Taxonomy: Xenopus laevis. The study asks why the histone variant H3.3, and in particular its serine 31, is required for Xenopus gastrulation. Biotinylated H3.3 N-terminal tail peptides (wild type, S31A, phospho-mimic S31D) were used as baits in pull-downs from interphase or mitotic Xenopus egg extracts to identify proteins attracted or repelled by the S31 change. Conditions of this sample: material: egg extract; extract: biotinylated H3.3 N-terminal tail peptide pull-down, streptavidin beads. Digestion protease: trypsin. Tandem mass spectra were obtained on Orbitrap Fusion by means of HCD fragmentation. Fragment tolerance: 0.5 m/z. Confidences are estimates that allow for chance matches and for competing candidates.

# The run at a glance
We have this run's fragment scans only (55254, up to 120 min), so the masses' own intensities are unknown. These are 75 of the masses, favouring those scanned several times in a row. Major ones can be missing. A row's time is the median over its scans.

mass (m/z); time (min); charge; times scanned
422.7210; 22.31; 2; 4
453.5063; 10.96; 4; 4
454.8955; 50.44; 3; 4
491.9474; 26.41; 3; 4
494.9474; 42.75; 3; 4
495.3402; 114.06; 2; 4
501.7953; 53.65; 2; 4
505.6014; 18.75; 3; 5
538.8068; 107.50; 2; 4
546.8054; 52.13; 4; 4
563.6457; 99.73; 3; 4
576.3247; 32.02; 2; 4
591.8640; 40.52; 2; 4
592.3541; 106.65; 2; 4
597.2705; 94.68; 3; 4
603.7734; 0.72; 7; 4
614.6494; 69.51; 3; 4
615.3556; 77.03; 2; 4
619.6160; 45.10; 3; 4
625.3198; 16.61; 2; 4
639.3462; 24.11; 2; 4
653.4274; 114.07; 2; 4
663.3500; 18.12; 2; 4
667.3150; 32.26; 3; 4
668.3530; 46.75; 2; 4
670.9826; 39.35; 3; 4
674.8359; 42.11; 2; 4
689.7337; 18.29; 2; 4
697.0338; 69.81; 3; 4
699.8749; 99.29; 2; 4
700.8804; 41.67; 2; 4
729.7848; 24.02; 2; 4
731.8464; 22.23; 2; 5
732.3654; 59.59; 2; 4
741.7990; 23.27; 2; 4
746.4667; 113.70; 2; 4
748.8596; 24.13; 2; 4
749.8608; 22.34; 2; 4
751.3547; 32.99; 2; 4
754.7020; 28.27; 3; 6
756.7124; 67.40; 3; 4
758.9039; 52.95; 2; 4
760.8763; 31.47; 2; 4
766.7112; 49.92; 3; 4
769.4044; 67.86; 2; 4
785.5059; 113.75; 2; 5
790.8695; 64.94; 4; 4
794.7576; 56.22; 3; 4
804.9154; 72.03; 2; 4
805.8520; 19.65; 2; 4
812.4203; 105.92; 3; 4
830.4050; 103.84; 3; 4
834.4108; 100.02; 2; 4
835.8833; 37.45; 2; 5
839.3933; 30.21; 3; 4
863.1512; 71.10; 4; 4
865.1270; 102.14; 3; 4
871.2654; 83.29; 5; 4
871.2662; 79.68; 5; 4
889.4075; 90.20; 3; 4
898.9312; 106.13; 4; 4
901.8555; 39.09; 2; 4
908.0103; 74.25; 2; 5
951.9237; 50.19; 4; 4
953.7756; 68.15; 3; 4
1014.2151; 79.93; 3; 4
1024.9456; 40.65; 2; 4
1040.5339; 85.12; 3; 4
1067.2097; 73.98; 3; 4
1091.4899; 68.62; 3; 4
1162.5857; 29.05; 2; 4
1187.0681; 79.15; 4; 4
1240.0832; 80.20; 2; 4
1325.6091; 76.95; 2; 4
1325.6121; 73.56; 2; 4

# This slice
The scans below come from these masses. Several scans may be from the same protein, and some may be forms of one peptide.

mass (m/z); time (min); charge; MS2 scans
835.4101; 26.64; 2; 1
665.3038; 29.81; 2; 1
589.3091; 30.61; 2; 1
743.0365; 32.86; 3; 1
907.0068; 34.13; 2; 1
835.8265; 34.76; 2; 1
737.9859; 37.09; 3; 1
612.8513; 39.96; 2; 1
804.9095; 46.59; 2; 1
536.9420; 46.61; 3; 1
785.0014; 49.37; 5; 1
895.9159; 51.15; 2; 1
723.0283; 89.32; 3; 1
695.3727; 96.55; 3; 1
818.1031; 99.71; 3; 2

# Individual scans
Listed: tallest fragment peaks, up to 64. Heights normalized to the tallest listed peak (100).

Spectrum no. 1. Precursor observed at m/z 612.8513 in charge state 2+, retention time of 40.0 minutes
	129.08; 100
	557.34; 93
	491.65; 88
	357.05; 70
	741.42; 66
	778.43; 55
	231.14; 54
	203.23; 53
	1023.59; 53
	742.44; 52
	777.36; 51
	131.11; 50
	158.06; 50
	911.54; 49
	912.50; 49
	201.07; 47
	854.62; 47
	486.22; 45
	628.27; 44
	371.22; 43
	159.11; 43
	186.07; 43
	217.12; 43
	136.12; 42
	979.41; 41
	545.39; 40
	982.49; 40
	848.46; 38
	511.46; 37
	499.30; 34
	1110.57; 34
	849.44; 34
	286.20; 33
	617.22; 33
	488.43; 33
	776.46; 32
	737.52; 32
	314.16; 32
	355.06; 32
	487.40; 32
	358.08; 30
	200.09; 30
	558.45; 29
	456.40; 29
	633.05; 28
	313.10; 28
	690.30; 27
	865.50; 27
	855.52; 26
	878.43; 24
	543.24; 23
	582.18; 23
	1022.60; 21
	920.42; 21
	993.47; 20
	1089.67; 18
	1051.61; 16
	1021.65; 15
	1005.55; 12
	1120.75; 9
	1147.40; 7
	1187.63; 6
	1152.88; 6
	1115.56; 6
Peptide call: NAQGIIAPIEAK
Confidence: near certain
From: Tuftelin-interacting protein 11 (tfip11, Q66J74)
Matched peaks: y1-18 = 129.08, y5 = 557.34, y7 = 741.42, a2 = 158.06, y9 = 911.54, y8 = 854.62, y6 = 628.27, b4 or y7^2 = 371.22, b2 = 186.07, y11 = 1110.57, a3 = 286.20, b3 = 314.16, y2-18 = 200.09, y5 isotope = 558.45, y9^2 = 456.40, y8 isotope = 855.52, b9 = 878.43, y10-17 = 1022.60, y10-18 = 1021.65

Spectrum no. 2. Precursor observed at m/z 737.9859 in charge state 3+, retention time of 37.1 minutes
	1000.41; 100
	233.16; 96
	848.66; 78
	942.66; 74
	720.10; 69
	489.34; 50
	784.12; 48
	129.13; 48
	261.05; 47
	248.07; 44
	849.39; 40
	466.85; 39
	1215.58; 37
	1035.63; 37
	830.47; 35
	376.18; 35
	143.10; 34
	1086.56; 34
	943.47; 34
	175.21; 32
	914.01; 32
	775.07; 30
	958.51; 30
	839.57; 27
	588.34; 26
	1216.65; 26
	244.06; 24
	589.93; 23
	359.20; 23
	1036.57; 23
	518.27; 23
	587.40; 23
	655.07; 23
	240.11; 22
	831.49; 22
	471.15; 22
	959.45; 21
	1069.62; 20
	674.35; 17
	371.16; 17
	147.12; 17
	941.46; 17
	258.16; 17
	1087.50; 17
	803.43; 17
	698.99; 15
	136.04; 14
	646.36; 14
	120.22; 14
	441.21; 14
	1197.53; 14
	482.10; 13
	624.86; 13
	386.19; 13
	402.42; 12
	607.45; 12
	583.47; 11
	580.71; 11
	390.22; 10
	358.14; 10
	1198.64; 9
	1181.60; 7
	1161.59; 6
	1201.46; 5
Peptide call: AAADGMEQMEMDESRGGTGLR
Confidence: near certain
From: 26S proteasome regulatory subunit 8 (psmc5.S, Q6AZU7)
Matched peaks: y18^2 = 1000.41, y15^2 = 848.66, y17^2 = 942.66, y13^2 = 720.10, y14^2 = 784.12, y9^2 = 466.85, y19^2 = 1035.63, b2 = 143.10, y1 = 175.21, y16^2 = 914.01, y15-18^2 = 839.57, y11^2 = 589.93, y8 = 803.43, b7 = 646.36, b5 = 386.19, y8^2 = 402.42, b11^2 = 583.47, a5 = 358.14, y11-17 = 1161.59

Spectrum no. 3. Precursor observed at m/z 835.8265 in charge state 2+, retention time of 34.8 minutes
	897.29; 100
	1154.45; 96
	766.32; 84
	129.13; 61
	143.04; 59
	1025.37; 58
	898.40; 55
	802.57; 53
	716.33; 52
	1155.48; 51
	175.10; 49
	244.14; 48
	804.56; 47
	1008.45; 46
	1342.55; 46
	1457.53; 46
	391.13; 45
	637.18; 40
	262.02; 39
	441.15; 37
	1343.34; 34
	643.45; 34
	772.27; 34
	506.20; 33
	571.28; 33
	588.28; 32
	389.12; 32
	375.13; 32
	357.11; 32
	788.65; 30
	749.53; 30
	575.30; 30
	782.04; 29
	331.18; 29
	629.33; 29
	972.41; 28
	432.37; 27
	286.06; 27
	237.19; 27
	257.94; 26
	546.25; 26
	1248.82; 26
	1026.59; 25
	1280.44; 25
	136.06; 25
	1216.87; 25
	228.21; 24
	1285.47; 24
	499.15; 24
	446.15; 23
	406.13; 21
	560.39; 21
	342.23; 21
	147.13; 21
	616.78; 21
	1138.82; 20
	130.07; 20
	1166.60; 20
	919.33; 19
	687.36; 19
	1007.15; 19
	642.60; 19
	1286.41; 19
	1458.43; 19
Against scan 2, this peptide measures about 541.30 Da lighter. Shared peaks include that scan's b2 and y1. Shifted by that mass, divided by the ion's charge: that scan's y8 to 262.02 (y2 here), y16^2 to 643.45 (y10^2 here).
Peptide call: AAADGMEQMEMDESR
Confidence: near certain
From: 26S proteasome regulatory subunit 8 (psmc5.S, Q6AZU7)
Matched peaks: y7 = 897.29, y9 = 1154.45, y6 = 766.32, b2 = 143.04, y8 = 1025.37, y7 isotope = 898.40, y9 isotope = 1155.48, y1 = 175.10, y11 = 1342.55, y12 = 1457.53, y3 = 391.13, y5 = 637.18, y2 = 262.02, y10^2 = 643.45, y4 = 506.20, b12 = 1280.44, y10 = 1285.47, b6-18 = 499.15, y10 isotope = 1286.41, y12 isotope = 1458.43

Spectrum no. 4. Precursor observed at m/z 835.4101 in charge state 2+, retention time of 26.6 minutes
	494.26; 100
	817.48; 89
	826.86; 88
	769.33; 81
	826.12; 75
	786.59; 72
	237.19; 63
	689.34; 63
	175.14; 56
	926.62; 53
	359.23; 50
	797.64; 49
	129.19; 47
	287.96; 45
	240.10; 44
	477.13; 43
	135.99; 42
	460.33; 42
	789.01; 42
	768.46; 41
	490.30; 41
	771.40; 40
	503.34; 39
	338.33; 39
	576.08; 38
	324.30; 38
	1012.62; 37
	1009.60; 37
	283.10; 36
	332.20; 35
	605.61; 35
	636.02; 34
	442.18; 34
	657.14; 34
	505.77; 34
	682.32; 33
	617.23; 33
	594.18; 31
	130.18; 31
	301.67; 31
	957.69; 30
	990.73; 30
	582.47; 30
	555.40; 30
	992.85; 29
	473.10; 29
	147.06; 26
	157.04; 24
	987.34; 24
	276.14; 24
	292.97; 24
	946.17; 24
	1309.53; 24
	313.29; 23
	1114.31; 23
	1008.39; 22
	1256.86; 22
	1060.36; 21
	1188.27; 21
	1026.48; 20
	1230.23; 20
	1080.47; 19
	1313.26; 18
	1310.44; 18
Peptide call: no confident match

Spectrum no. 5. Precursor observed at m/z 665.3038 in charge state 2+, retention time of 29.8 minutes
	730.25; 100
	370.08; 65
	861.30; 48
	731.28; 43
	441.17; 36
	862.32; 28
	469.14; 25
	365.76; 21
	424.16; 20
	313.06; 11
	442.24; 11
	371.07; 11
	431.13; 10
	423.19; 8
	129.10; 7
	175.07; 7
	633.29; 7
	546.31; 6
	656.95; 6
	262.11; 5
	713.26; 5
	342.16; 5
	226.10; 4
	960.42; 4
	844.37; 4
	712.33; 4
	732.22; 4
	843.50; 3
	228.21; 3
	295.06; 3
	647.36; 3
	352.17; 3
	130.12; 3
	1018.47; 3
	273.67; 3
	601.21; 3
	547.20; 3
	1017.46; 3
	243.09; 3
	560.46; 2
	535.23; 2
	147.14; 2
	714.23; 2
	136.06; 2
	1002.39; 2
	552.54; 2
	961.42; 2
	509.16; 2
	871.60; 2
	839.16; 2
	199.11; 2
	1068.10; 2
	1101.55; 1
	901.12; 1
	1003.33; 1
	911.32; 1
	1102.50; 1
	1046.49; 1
Peptide call: [-17.0265]-QSNGVMPSHFSR
Confidence: near certain
From: Small ribosomal subunit protein eS19 (XELAEV_18003966mg, A0AA97PYN5)
Matched peaks: y6 = 730.25, b4 = 370.08, y7 = 861.30, y6 isotope = 731.28, a5 = 441.17, y7 isotope = 862.32, b5 = 469.14, y6^2 = 365.76, b3 = 313.06, b4 isotope = 371.07, y7^2 = 431.13, y1 = 175.07, y5 = 633.29, y4 = 546.31, y2 = 262.11, y6-17 = 713.26, a4 = 342.16, y8 = 960.42, y7-17 = 844.37, y6-18 = 712.33, b3-18 = 295.06, b4-18 = 352.17, y4 isotope = 547.20, y9 = 1017.46, y6-17 isotope = 714.23, y8 isotope = 961.42

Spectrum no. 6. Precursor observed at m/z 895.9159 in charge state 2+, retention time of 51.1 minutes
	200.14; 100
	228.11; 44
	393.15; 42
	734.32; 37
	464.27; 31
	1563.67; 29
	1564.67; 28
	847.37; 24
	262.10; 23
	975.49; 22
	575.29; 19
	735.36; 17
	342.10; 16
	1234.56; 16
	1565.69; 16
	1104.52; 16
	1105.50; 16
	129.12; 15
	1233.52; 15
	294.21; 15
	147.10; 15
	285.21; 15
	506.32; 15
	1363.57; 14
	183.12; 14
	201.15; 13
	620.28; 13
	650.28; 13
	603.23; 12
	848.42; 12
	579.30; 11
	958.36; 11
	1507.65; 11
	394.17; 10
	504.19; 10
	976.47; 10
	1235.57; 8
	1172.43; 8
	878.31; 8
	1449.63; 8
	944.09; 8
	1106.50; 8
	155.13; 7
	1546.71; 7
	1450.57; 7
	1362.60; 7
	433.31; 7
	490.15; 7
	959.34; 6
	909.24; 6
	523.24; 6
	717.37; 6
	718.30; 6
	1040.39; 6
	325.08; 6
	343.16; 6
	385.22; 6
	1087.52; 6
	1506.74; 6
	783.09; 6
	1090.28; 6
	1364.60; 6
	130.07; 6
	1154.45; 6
Peptide call: NLGGSEEEQINNIMDK
Confidence: near certain
From: Transaldolase (XELAEV_18022141mg, A0A974HNE9)
Matched peaks: a2 = 200.14, b2 = 228.11, y3 = 393.15, y6 = 734.32, y14 = 1563.67, y14 isotope = 1564.67, y7 = 847.37, y2 = 262.10, y8 = 975.49, y6 isotope = 735.36, b4 = 342.10, y9 = 1104.52, y1-18 = 129.12, y10 = 1233.52, y1 = 147.10, b3 = 285.21, y4 = 506.32, y5 = 620.28, y5-17 = 603.23, y7 isotope = 848.42, y8-17 = 958.36, y3 isotope = 394.17, y8 isotope = 976.47, y12 = 1449.63, y14-17 = 1546.71, y12 isotope = 1450.57, y11 = 1362.60, y8-17 isotope = 959.34, y6-17 = 717.37, b10-17 = 1040.39, b4-17 = 325.08, y9-17 = 1087.52, y13 = 1506.74, b11-17 = 1154.45

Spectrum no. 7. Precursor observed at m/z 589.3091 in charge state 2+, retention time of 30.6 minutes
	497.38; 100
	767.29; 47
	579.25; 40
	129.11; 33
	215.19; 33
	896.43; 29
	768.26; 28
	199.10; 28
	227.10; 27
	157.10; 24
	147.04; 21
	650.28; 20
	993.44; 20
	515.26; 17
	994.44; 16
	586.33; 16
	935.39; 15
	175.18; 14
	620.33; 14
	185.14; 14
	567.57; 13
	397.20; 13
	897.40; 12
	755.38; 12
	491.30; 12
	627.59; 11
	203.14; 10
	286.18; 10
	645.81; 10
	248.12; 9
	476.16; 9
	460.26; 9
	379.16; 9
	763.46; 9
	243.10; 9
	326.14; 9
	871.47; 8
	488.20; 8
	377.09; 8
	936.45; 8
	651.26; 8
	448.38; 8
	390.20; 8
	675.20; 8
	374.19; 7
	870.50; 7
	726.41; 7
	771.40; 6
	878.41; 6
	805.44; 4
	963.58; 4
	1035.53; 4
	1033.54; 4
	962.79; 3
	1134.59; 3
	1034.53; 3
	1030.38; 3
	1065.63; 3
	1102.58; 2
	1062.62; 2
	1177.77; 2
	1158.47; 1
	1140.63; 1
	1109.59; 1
Peptide call: LAPEFETAATK
Confidence: near certain
From: Protein disulfide-isomerase (pdia3.L, A0A974DDA7)
Matched peaks: y9^2 = 497.38, y7 = 767.29, y1-18 = 129.11, y8 = 896.43, y7 isotope = 768.26, a2 = 157.10, y1 = 147.04, y9 = 993.44, y9 isotope = 994.44, y6 = 620.33, b2 = 185.14, y8 isotope = 897.40, y5 = 491.30, y2 = 248.12, y9-18^2 = 488.20, y4 = 390.20, y8-18 = 878.41

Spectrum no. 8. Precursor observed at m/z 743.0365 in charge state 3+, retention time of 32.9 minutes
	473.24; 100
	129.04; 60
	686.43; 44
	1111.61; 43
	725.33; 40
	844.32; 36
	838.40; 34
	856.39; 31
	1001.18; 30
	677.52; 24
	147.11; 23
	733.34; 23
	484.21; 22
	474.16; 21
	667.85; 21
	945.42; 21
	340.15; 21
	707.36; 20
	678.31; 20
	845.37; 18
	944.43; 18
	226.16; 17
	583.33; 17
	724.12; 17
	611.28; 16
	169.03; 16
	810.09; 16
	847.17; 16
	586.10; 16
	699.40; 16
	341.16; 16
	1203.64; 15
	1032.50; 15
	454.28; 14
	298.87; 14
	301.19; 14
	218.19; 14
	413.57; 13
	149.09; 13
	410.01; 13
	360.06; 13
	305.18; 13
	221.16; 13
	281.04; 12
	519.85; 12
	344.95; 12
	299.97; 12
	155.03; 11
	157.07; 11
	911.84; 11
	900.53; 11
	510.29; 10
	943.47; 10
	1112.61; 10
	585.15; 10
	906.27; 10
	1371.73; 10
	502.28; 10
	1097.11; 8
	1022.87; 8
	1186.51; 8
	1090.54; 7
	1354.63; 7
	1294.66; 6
Peptide call: TGSPGAGGTGIPAGNSTGNSLPASAK
Confidence: near certain
From: Dynein light intermediate chain (dync1li1.L, Q7ZXE7)
Matched peaks: y5 = 473.24, y1-18 = 129.04, y15^2 = 686.43, b10-18 = 725.33, y9 = 844.32, b11-18 = 838.40, b11 = 856.39, y1 = 147.11, y5 isotope = 474.16, y10 = 945.42, y9 isotope = 845.37, y13 = 1203.64, y11 = 1032.50, y2 = 218.19, y3 = 305.18, b7-18 = 510.29, y22^2 = 943.47, b8 = 585.15, y15 = 1371.73, y13-17 = 1186.51, y15-17 = 1354.63

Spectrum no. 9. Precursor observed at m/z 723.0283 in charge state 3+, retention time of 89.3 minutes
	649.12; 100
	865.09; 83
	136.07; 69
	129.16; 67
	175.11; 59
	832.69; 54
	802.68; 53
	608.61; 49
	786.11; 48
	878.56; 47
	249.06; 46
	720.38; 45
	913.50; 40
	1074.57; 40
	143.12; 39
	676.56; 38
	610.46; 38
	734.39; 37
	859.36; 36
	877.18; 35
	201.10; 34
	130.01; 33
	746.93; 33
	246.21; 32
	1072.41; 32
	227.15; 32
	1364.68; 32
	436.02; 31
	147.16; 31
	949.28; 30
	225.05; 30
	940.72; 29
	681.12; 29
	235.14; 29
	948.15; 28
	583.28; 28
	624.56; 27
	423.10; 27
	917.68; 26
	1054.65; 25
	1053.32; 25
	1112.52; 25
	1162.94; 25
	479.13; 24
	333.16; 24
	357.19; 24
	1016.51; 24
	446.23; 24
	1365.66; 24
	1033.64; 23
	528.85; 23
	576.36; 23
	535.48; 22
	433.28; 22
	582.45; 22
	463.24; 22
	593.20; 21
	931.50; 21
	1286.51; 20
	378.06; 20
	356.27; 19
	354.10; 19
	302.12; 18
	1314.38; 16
Peptide call: GLVYIQQTDDSLIHFCWK as its M+1 isotope
Confidence: near certain
From: Proteasomal ubiquitin receptor ADRM1-A (adrm1-a, Q6GN67) (or a close relative)
Matched peaks: imm(Y) = 136.07, y1-18 = 129.16, y5 = 720.38, a2 = 143.12, y12^2 = 746.93, y11 = 1364.68, y3 = 436.02, y1 = 147.16, y15^2 = 949.28, y4 = 583.28, b16^2 = 917.68, y2 = 333.16, y8-17 = 1016.51, y11 isotope = 1365.66, y8 = 1033.64, b4 = 433.28

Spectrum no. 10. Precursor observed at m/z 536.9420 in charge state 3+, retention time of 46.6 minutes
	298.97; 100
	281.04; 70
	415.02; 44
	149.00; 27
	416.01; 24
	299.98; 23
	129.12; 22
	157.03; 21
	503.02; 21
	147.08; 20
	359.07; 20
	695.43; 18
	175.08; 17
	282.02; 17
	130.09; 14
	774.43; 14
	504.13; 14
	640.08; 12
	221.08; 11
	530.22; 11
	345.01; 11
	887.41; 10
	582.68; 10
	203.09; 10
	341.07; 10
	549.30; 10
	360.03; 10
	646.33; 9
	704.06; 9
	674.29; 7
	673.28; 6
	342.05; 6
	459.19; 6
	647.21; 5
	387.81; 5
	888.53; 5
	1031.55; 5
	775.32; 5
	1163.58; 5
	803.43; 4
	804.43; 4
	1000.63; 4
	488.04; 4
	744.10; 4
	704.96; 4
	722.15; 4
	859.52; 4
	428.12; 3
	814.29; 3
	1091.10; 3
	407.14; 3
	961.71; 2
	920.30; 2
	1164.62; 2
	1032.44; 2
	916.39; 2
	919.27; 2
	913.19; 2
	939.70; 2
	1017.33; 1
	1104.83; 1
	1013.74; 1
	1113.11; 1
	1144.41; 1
Peptide call: SDQDYLLKDGDLVK
Confidence: near certain
From: Proliferation-associated protein 2G4 (Pa2g4, Q7ZXR5)
Matched peaks: y1-18 = 129.12, y1 = 147.08, a2 = 175.08, y7 = 774.43, y11^2 = 640.08, y8 = 887.41, y10^2 = 582.68, b2 = 203.09, y6 = 646.33, y12^2 = 704.06, b12-18^2 = 673.28, y7^2 = 387.81, y8 isotope = 888.53, y7 isotope = 775.32, y10 = 1163.58, y9 = 1000.63, b6 = 722.15, b4-18 = 428.12, y10 isotope = 1164.62

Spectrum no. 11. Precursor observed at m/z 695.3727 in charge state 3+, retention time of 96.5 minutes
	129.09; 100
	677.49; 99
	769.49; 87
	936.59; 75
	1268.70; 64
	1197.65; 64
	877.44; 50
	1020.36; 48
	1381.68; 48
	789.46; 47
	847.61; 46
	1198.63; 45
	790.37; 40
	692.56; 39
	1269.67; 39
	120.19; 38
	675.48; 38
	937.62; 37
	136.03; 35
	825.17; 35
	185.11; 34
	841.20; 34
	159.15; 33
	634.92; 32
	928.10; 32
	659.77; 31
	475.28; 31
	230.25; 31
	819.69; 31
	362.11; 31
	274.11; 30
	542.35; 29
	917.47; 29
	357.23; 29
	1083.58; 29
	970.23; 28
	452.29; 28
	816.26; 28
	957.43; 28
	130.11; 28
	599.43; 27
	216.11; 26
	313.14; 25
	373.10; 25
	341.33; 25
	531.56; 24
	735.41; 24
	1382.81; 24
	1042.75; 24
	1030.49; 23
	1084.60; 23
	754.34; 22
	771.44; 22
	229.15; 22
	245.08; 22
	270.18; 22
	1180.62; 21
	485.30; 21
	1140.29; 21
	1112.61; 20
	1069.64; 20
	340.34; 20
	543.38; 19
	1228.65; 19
Peptide call: AGTTSEGVLANFFNSLLSKK
Confidence: near certain
From: Dynein light intermediate chain (dync1li1.L, Q7ZXE7)
Matched peaks: b2 = 129.09, y14^2 = 769.49, y8 = 936.59, y11 = 1268.70, y10 = 1197.65, y16^2 = 877.44, y12 = 1381.68, y7 = 789.46, y10 isotope = 1198.63, y11 isotope = 1269.67, imm(F) = 120.19, y6 = 675.48, y8 isotope = 937.62, y11^2 = 634.92, y17^2 = 928.10, y4 = 475.28, b3 = 230.25, y3 = 362.11, b6^2 = 274.11, y9^2 = 542.35, y9 = 1083.58, y10^2 = 599.43, b4-18 = 313.14, y12 isotope = 1382.81, y9 isotope = 1084.60, y7-18 = 771.44, y10-17 = 1180.62

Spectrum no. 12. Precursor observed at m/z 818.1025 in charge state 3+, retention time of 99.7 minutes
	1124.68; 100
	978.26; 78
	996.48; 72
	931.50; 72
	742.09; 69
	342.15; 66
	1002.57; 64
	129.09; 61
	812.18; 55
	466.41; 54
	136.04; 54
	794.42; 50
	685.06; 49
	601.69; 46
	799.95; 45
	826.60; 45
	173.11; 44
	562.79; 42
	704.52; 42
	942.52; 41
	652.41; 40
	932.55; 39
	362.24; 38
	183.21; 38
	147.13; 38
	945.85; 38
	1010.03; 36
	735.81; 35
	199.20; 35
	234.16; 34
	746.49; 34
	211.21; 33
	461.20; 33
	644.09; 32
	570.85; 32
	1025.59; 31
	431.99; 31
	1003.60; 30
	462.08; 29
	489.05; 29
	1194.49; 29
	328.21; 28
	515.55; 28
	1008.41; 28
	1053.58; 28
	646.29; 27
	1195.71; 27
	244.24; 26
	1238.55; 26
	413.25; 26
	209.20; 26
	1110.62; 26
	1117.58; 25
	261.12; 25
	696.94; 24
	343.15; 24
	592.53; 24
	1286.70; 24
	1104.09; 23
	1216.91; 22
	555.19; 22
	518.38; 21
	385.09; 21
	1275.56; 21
Peptide call: IDLGVHVDGFIANVAHSFVVGASK
Confidence: very likely
From: Proliferation-associated protein 2G4 (Pa2g4, Q7ZXR5)
Matched peaks: y19^2 = 978.26, b19^2 = 996.48, y9 = 931.50, y22^3 = 742.09, b3 = 342.15, y10 = 1002.57, y1-18 = 129.09, precursor-18^3 = 812.18, y9^2 = 466.41, y8 = 794.42, y21^3 = 704.52, y19^3 = 652.41, y9 isotope = 932.55, y4 = 362.24, y1 = 147.13, y2 = 234.16, y5 = 461.20, y13^2 = 644.09, y10 isotope = 1003.60, b10 = 1053.58, y13 = 1286.70, y22-17^2 or y22-18^2 = 1104.09

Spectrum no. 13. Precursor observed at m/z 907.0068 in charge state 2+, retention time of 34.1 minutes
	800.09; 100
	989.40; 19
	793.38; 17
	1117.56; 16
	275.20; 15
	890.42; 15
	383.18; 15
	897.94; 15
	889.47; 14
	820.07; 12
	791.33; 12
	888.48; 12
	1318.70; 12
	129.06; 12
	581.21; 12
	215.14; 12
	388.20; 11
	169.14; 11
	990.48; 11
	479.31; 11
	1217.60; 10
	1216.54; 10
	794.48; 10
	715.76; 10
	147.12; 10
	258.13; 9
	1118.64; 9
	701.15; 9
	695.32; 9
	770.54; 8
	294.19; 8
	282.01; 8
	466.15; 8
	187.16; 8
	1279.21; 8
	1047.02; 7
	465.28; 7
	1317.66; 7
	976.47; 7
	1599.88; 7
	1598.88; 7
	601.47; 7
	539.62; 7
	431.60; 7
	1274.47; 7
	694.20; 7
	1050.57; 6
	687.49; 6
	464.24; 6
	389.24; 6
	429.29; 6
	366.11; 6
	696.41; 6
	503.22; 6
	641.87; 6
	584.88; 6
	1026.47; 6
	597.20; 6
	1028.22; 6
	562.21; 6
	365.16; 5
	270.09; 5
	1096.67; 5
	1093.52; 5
Peptide call: LTPALTVKEAQASNLEK
Confidence: near certain
From: Transaldolase (XELAEV_18022141mg, A0A974HNE9)
Matched peaks: y15^2 = 800.09, y9 = 989.40, y10 = 1117.56, b4 = 383.18, precursor-18^2 = 897.94, y1-18 = 129.06, b2 = 215.14, y9 isotope = 990.48, b5-17 = 479.31, y11 = 1216.54, y13^2 = 715.76, y1 = 147.12, y2-18 = 258.13, y10 isotope = 1118.64, b3-18 = 294.19, a2 = 187.16, y12 = 1317.66, y15 isotope = 1599.88, y15 = 1598.88, y3 = 389.24, b7 = 696.41, y4 = 503.22, b6 = 597.20, b4-18 = 365.16

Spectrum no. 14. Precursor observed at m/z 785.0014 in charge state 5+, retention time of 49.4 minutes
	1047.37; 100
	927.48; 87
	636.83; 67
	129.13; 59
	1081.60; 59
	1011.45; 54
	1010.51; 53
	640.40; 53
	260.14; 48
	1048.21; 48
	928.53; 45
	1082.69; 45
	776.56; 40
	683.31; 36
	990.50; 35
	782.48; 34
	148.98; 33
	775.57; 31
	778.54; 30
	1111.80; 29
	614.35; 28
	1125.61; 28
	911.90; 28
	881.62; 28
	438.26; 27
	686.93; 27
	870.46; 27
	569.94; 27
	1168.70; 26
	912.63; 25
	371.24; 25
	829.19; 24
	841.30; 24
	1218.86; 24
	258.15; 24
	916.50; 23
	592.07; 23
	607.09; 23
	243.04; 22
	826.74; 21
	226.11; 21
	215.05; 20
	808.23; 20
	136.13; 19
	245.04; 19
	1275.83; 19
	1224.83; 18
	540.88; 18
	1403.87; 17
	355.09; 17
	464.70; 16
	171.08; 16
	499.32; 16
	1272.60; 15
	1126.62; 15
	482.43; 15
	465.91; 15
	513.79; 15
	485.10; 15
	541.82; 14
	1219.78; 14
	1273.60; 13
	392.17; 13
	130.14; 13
Peptide call: MQQENMKPQEQLTLEPYERDHAVVVGIYRPPPK
Confidence: very likely
From: rRNA 2'-O-methyltransferase fibrillarin (fbl.L, A0A8J0T448)
Matched peaks: y18^2 = 1047.37, y8 = 927.48, y1-18 = 129.13, y26^3 = 1011.45, b2 = 260.14, y8 isotope = 928.53, y19^2 = 1111.80, y10 = 1125.61, y4 = 438.26, b11^2 = 686.93, y7 = 870.46, y21^2 = 1218.86, b2-17 = 243.04, y2-18 = 226.11, imm(Y) = 136.13, y11 = 1224.83, y24^2 = 1403.87, y3^2 = 171.08, b4-18 = 499.32, y10 isotope = 1126.62, y9^2 = 513.79

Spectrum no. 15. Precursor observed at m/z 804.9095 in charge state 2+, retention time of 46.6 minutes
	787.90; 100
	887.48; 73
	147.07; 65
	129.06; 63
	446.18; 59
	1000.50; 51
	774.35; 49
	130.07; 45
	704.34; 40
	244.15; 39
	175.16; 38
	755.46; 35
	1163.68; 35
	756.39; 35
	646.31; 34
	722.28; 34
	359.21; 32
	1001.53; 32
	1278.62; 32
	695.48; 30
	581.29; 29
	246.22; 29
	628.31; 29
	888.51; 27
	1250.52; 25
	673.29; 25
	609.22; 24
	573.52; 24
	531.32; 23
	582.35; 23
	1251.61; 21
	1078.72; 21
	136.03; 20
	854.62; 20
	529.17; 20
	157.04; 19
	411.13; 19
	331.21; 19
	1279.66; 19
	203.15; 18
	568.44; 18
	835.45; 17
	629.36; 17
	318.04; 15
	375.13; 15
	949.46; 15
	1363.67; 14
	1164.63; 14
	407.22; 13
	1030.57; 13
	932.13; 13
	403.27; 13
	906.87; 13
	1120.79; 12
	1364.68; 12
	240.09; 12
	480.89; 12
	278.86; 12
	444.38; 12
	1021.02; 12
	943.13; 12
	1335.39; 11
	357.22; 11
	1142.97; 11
The same neutral mass as scan 10, at another charge and at about the same time. Shared peaks include scan 10's b2, b6, y1, y6, y7, y8, y9 and y10.
Peptide call: SDQDYLLKDGDLVK
Confidence: near certain
From: Proliferation-associated protein 2G4 (Pa2g4, Q7ZXR5)
Matched peaks: y8 = 887.48, y1 = 147.07, y1-18 = 129.06, b4 = 446.18, y9 = 1000.50, y7 = 774.35, b6-18 or y12^2 = 704.34, a2 = 175.16, y10 = 1163.68, y6 = 646.31, b6 = 722.28, y3 = 359.21, y9 isotope = 1001.53, y11 = 1278.62, y2 = 246.22, y6-18 = 628.31, y8 isotope = 888.51, b11 = 1250.52, b5 = 609.22, y5 = 531.32, b11 isotope = 1251.61, imm(Y) = 136.03, b3 = 331.21, y11 isotope = 1279.66, b2 = 203.15, b10^2 = 568.44, b7 = 835.45, b12 = 1363.67, y10 isotope = 1164.63, b12 isotope = 1364.68, y8^2 = 444.38

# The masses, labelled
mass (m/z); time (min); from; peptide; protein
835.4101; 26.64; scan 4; unknown; -
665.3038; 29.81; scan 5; [-17.0265]-QSNGVMPSHFSR; Small ribosomal subunit protein eS19 (A0AA97PYN5)
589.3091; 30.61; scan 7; LAPEFETAATK; pdia3.L
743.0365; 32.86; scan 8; TGSPGAGGTGIPAGNSTGNSLPASAK; dync1li1.L
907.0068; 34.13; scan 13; LTPALTVKEAQASNLEK; Transaldolase (A0A974HNE9)
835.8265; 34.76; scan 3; AAADGMEQMEMDESR; psmc5.S
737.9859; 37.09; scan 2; AAADGMEQMEMDESRGGTGLR; psmc5.S
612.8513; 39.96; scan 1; NAQGIIAPIEAK; tfip11
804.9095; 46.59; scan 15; SDQDYLLKDGDLVK; Pa2g4
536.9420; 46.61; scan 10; SDQDYLLKDGDLVK; Pa2g4
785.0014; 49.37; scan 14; MQQENMKPQEQLTLEPYERDHAVVVGIYRPPPK; fbl.L
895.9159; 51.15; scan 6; NLGGSEEEQINNIMDK; Transaldolase (A0A974HNE9)
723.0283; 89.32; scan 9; GLVYIQQTDDSLIHFCWK as its M+1 isotope; adrm1-a (or a close relative)
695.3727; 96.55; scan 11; AGTTSEGVLANFFNSLLSKK; dync1li1.L
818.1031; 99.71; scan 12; IDLGVHVDGFIANVAHSFVVGASK; Pa2g4

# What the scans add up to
- Scans 2 and 3: 2 peptides of 26S proteasome regulatory subunit 8 (psmc5.S, Q6AZU7). These scans cover residues 9-29 of its 414 residues.
- Scans 6 and 13: 2 peptides of Transaldolase (XELAEV_18022141mg, A0A974HNE9). These scans cover residues 72-87 and 271-287 of its 375 residues.
- Scans 8 and 11: 2 peptides of Dynein light intermediate chain (dync1li1.L, Q7ZXE7). These scans cover residues 424-469 of its 508 residues.
- Scans 10, 12 and 15: 2 peptides of Proliferation-associated protein 2G4 (Pa2g4, Q7ZXR5). These scans cover residues 99-136 of its 395 residues.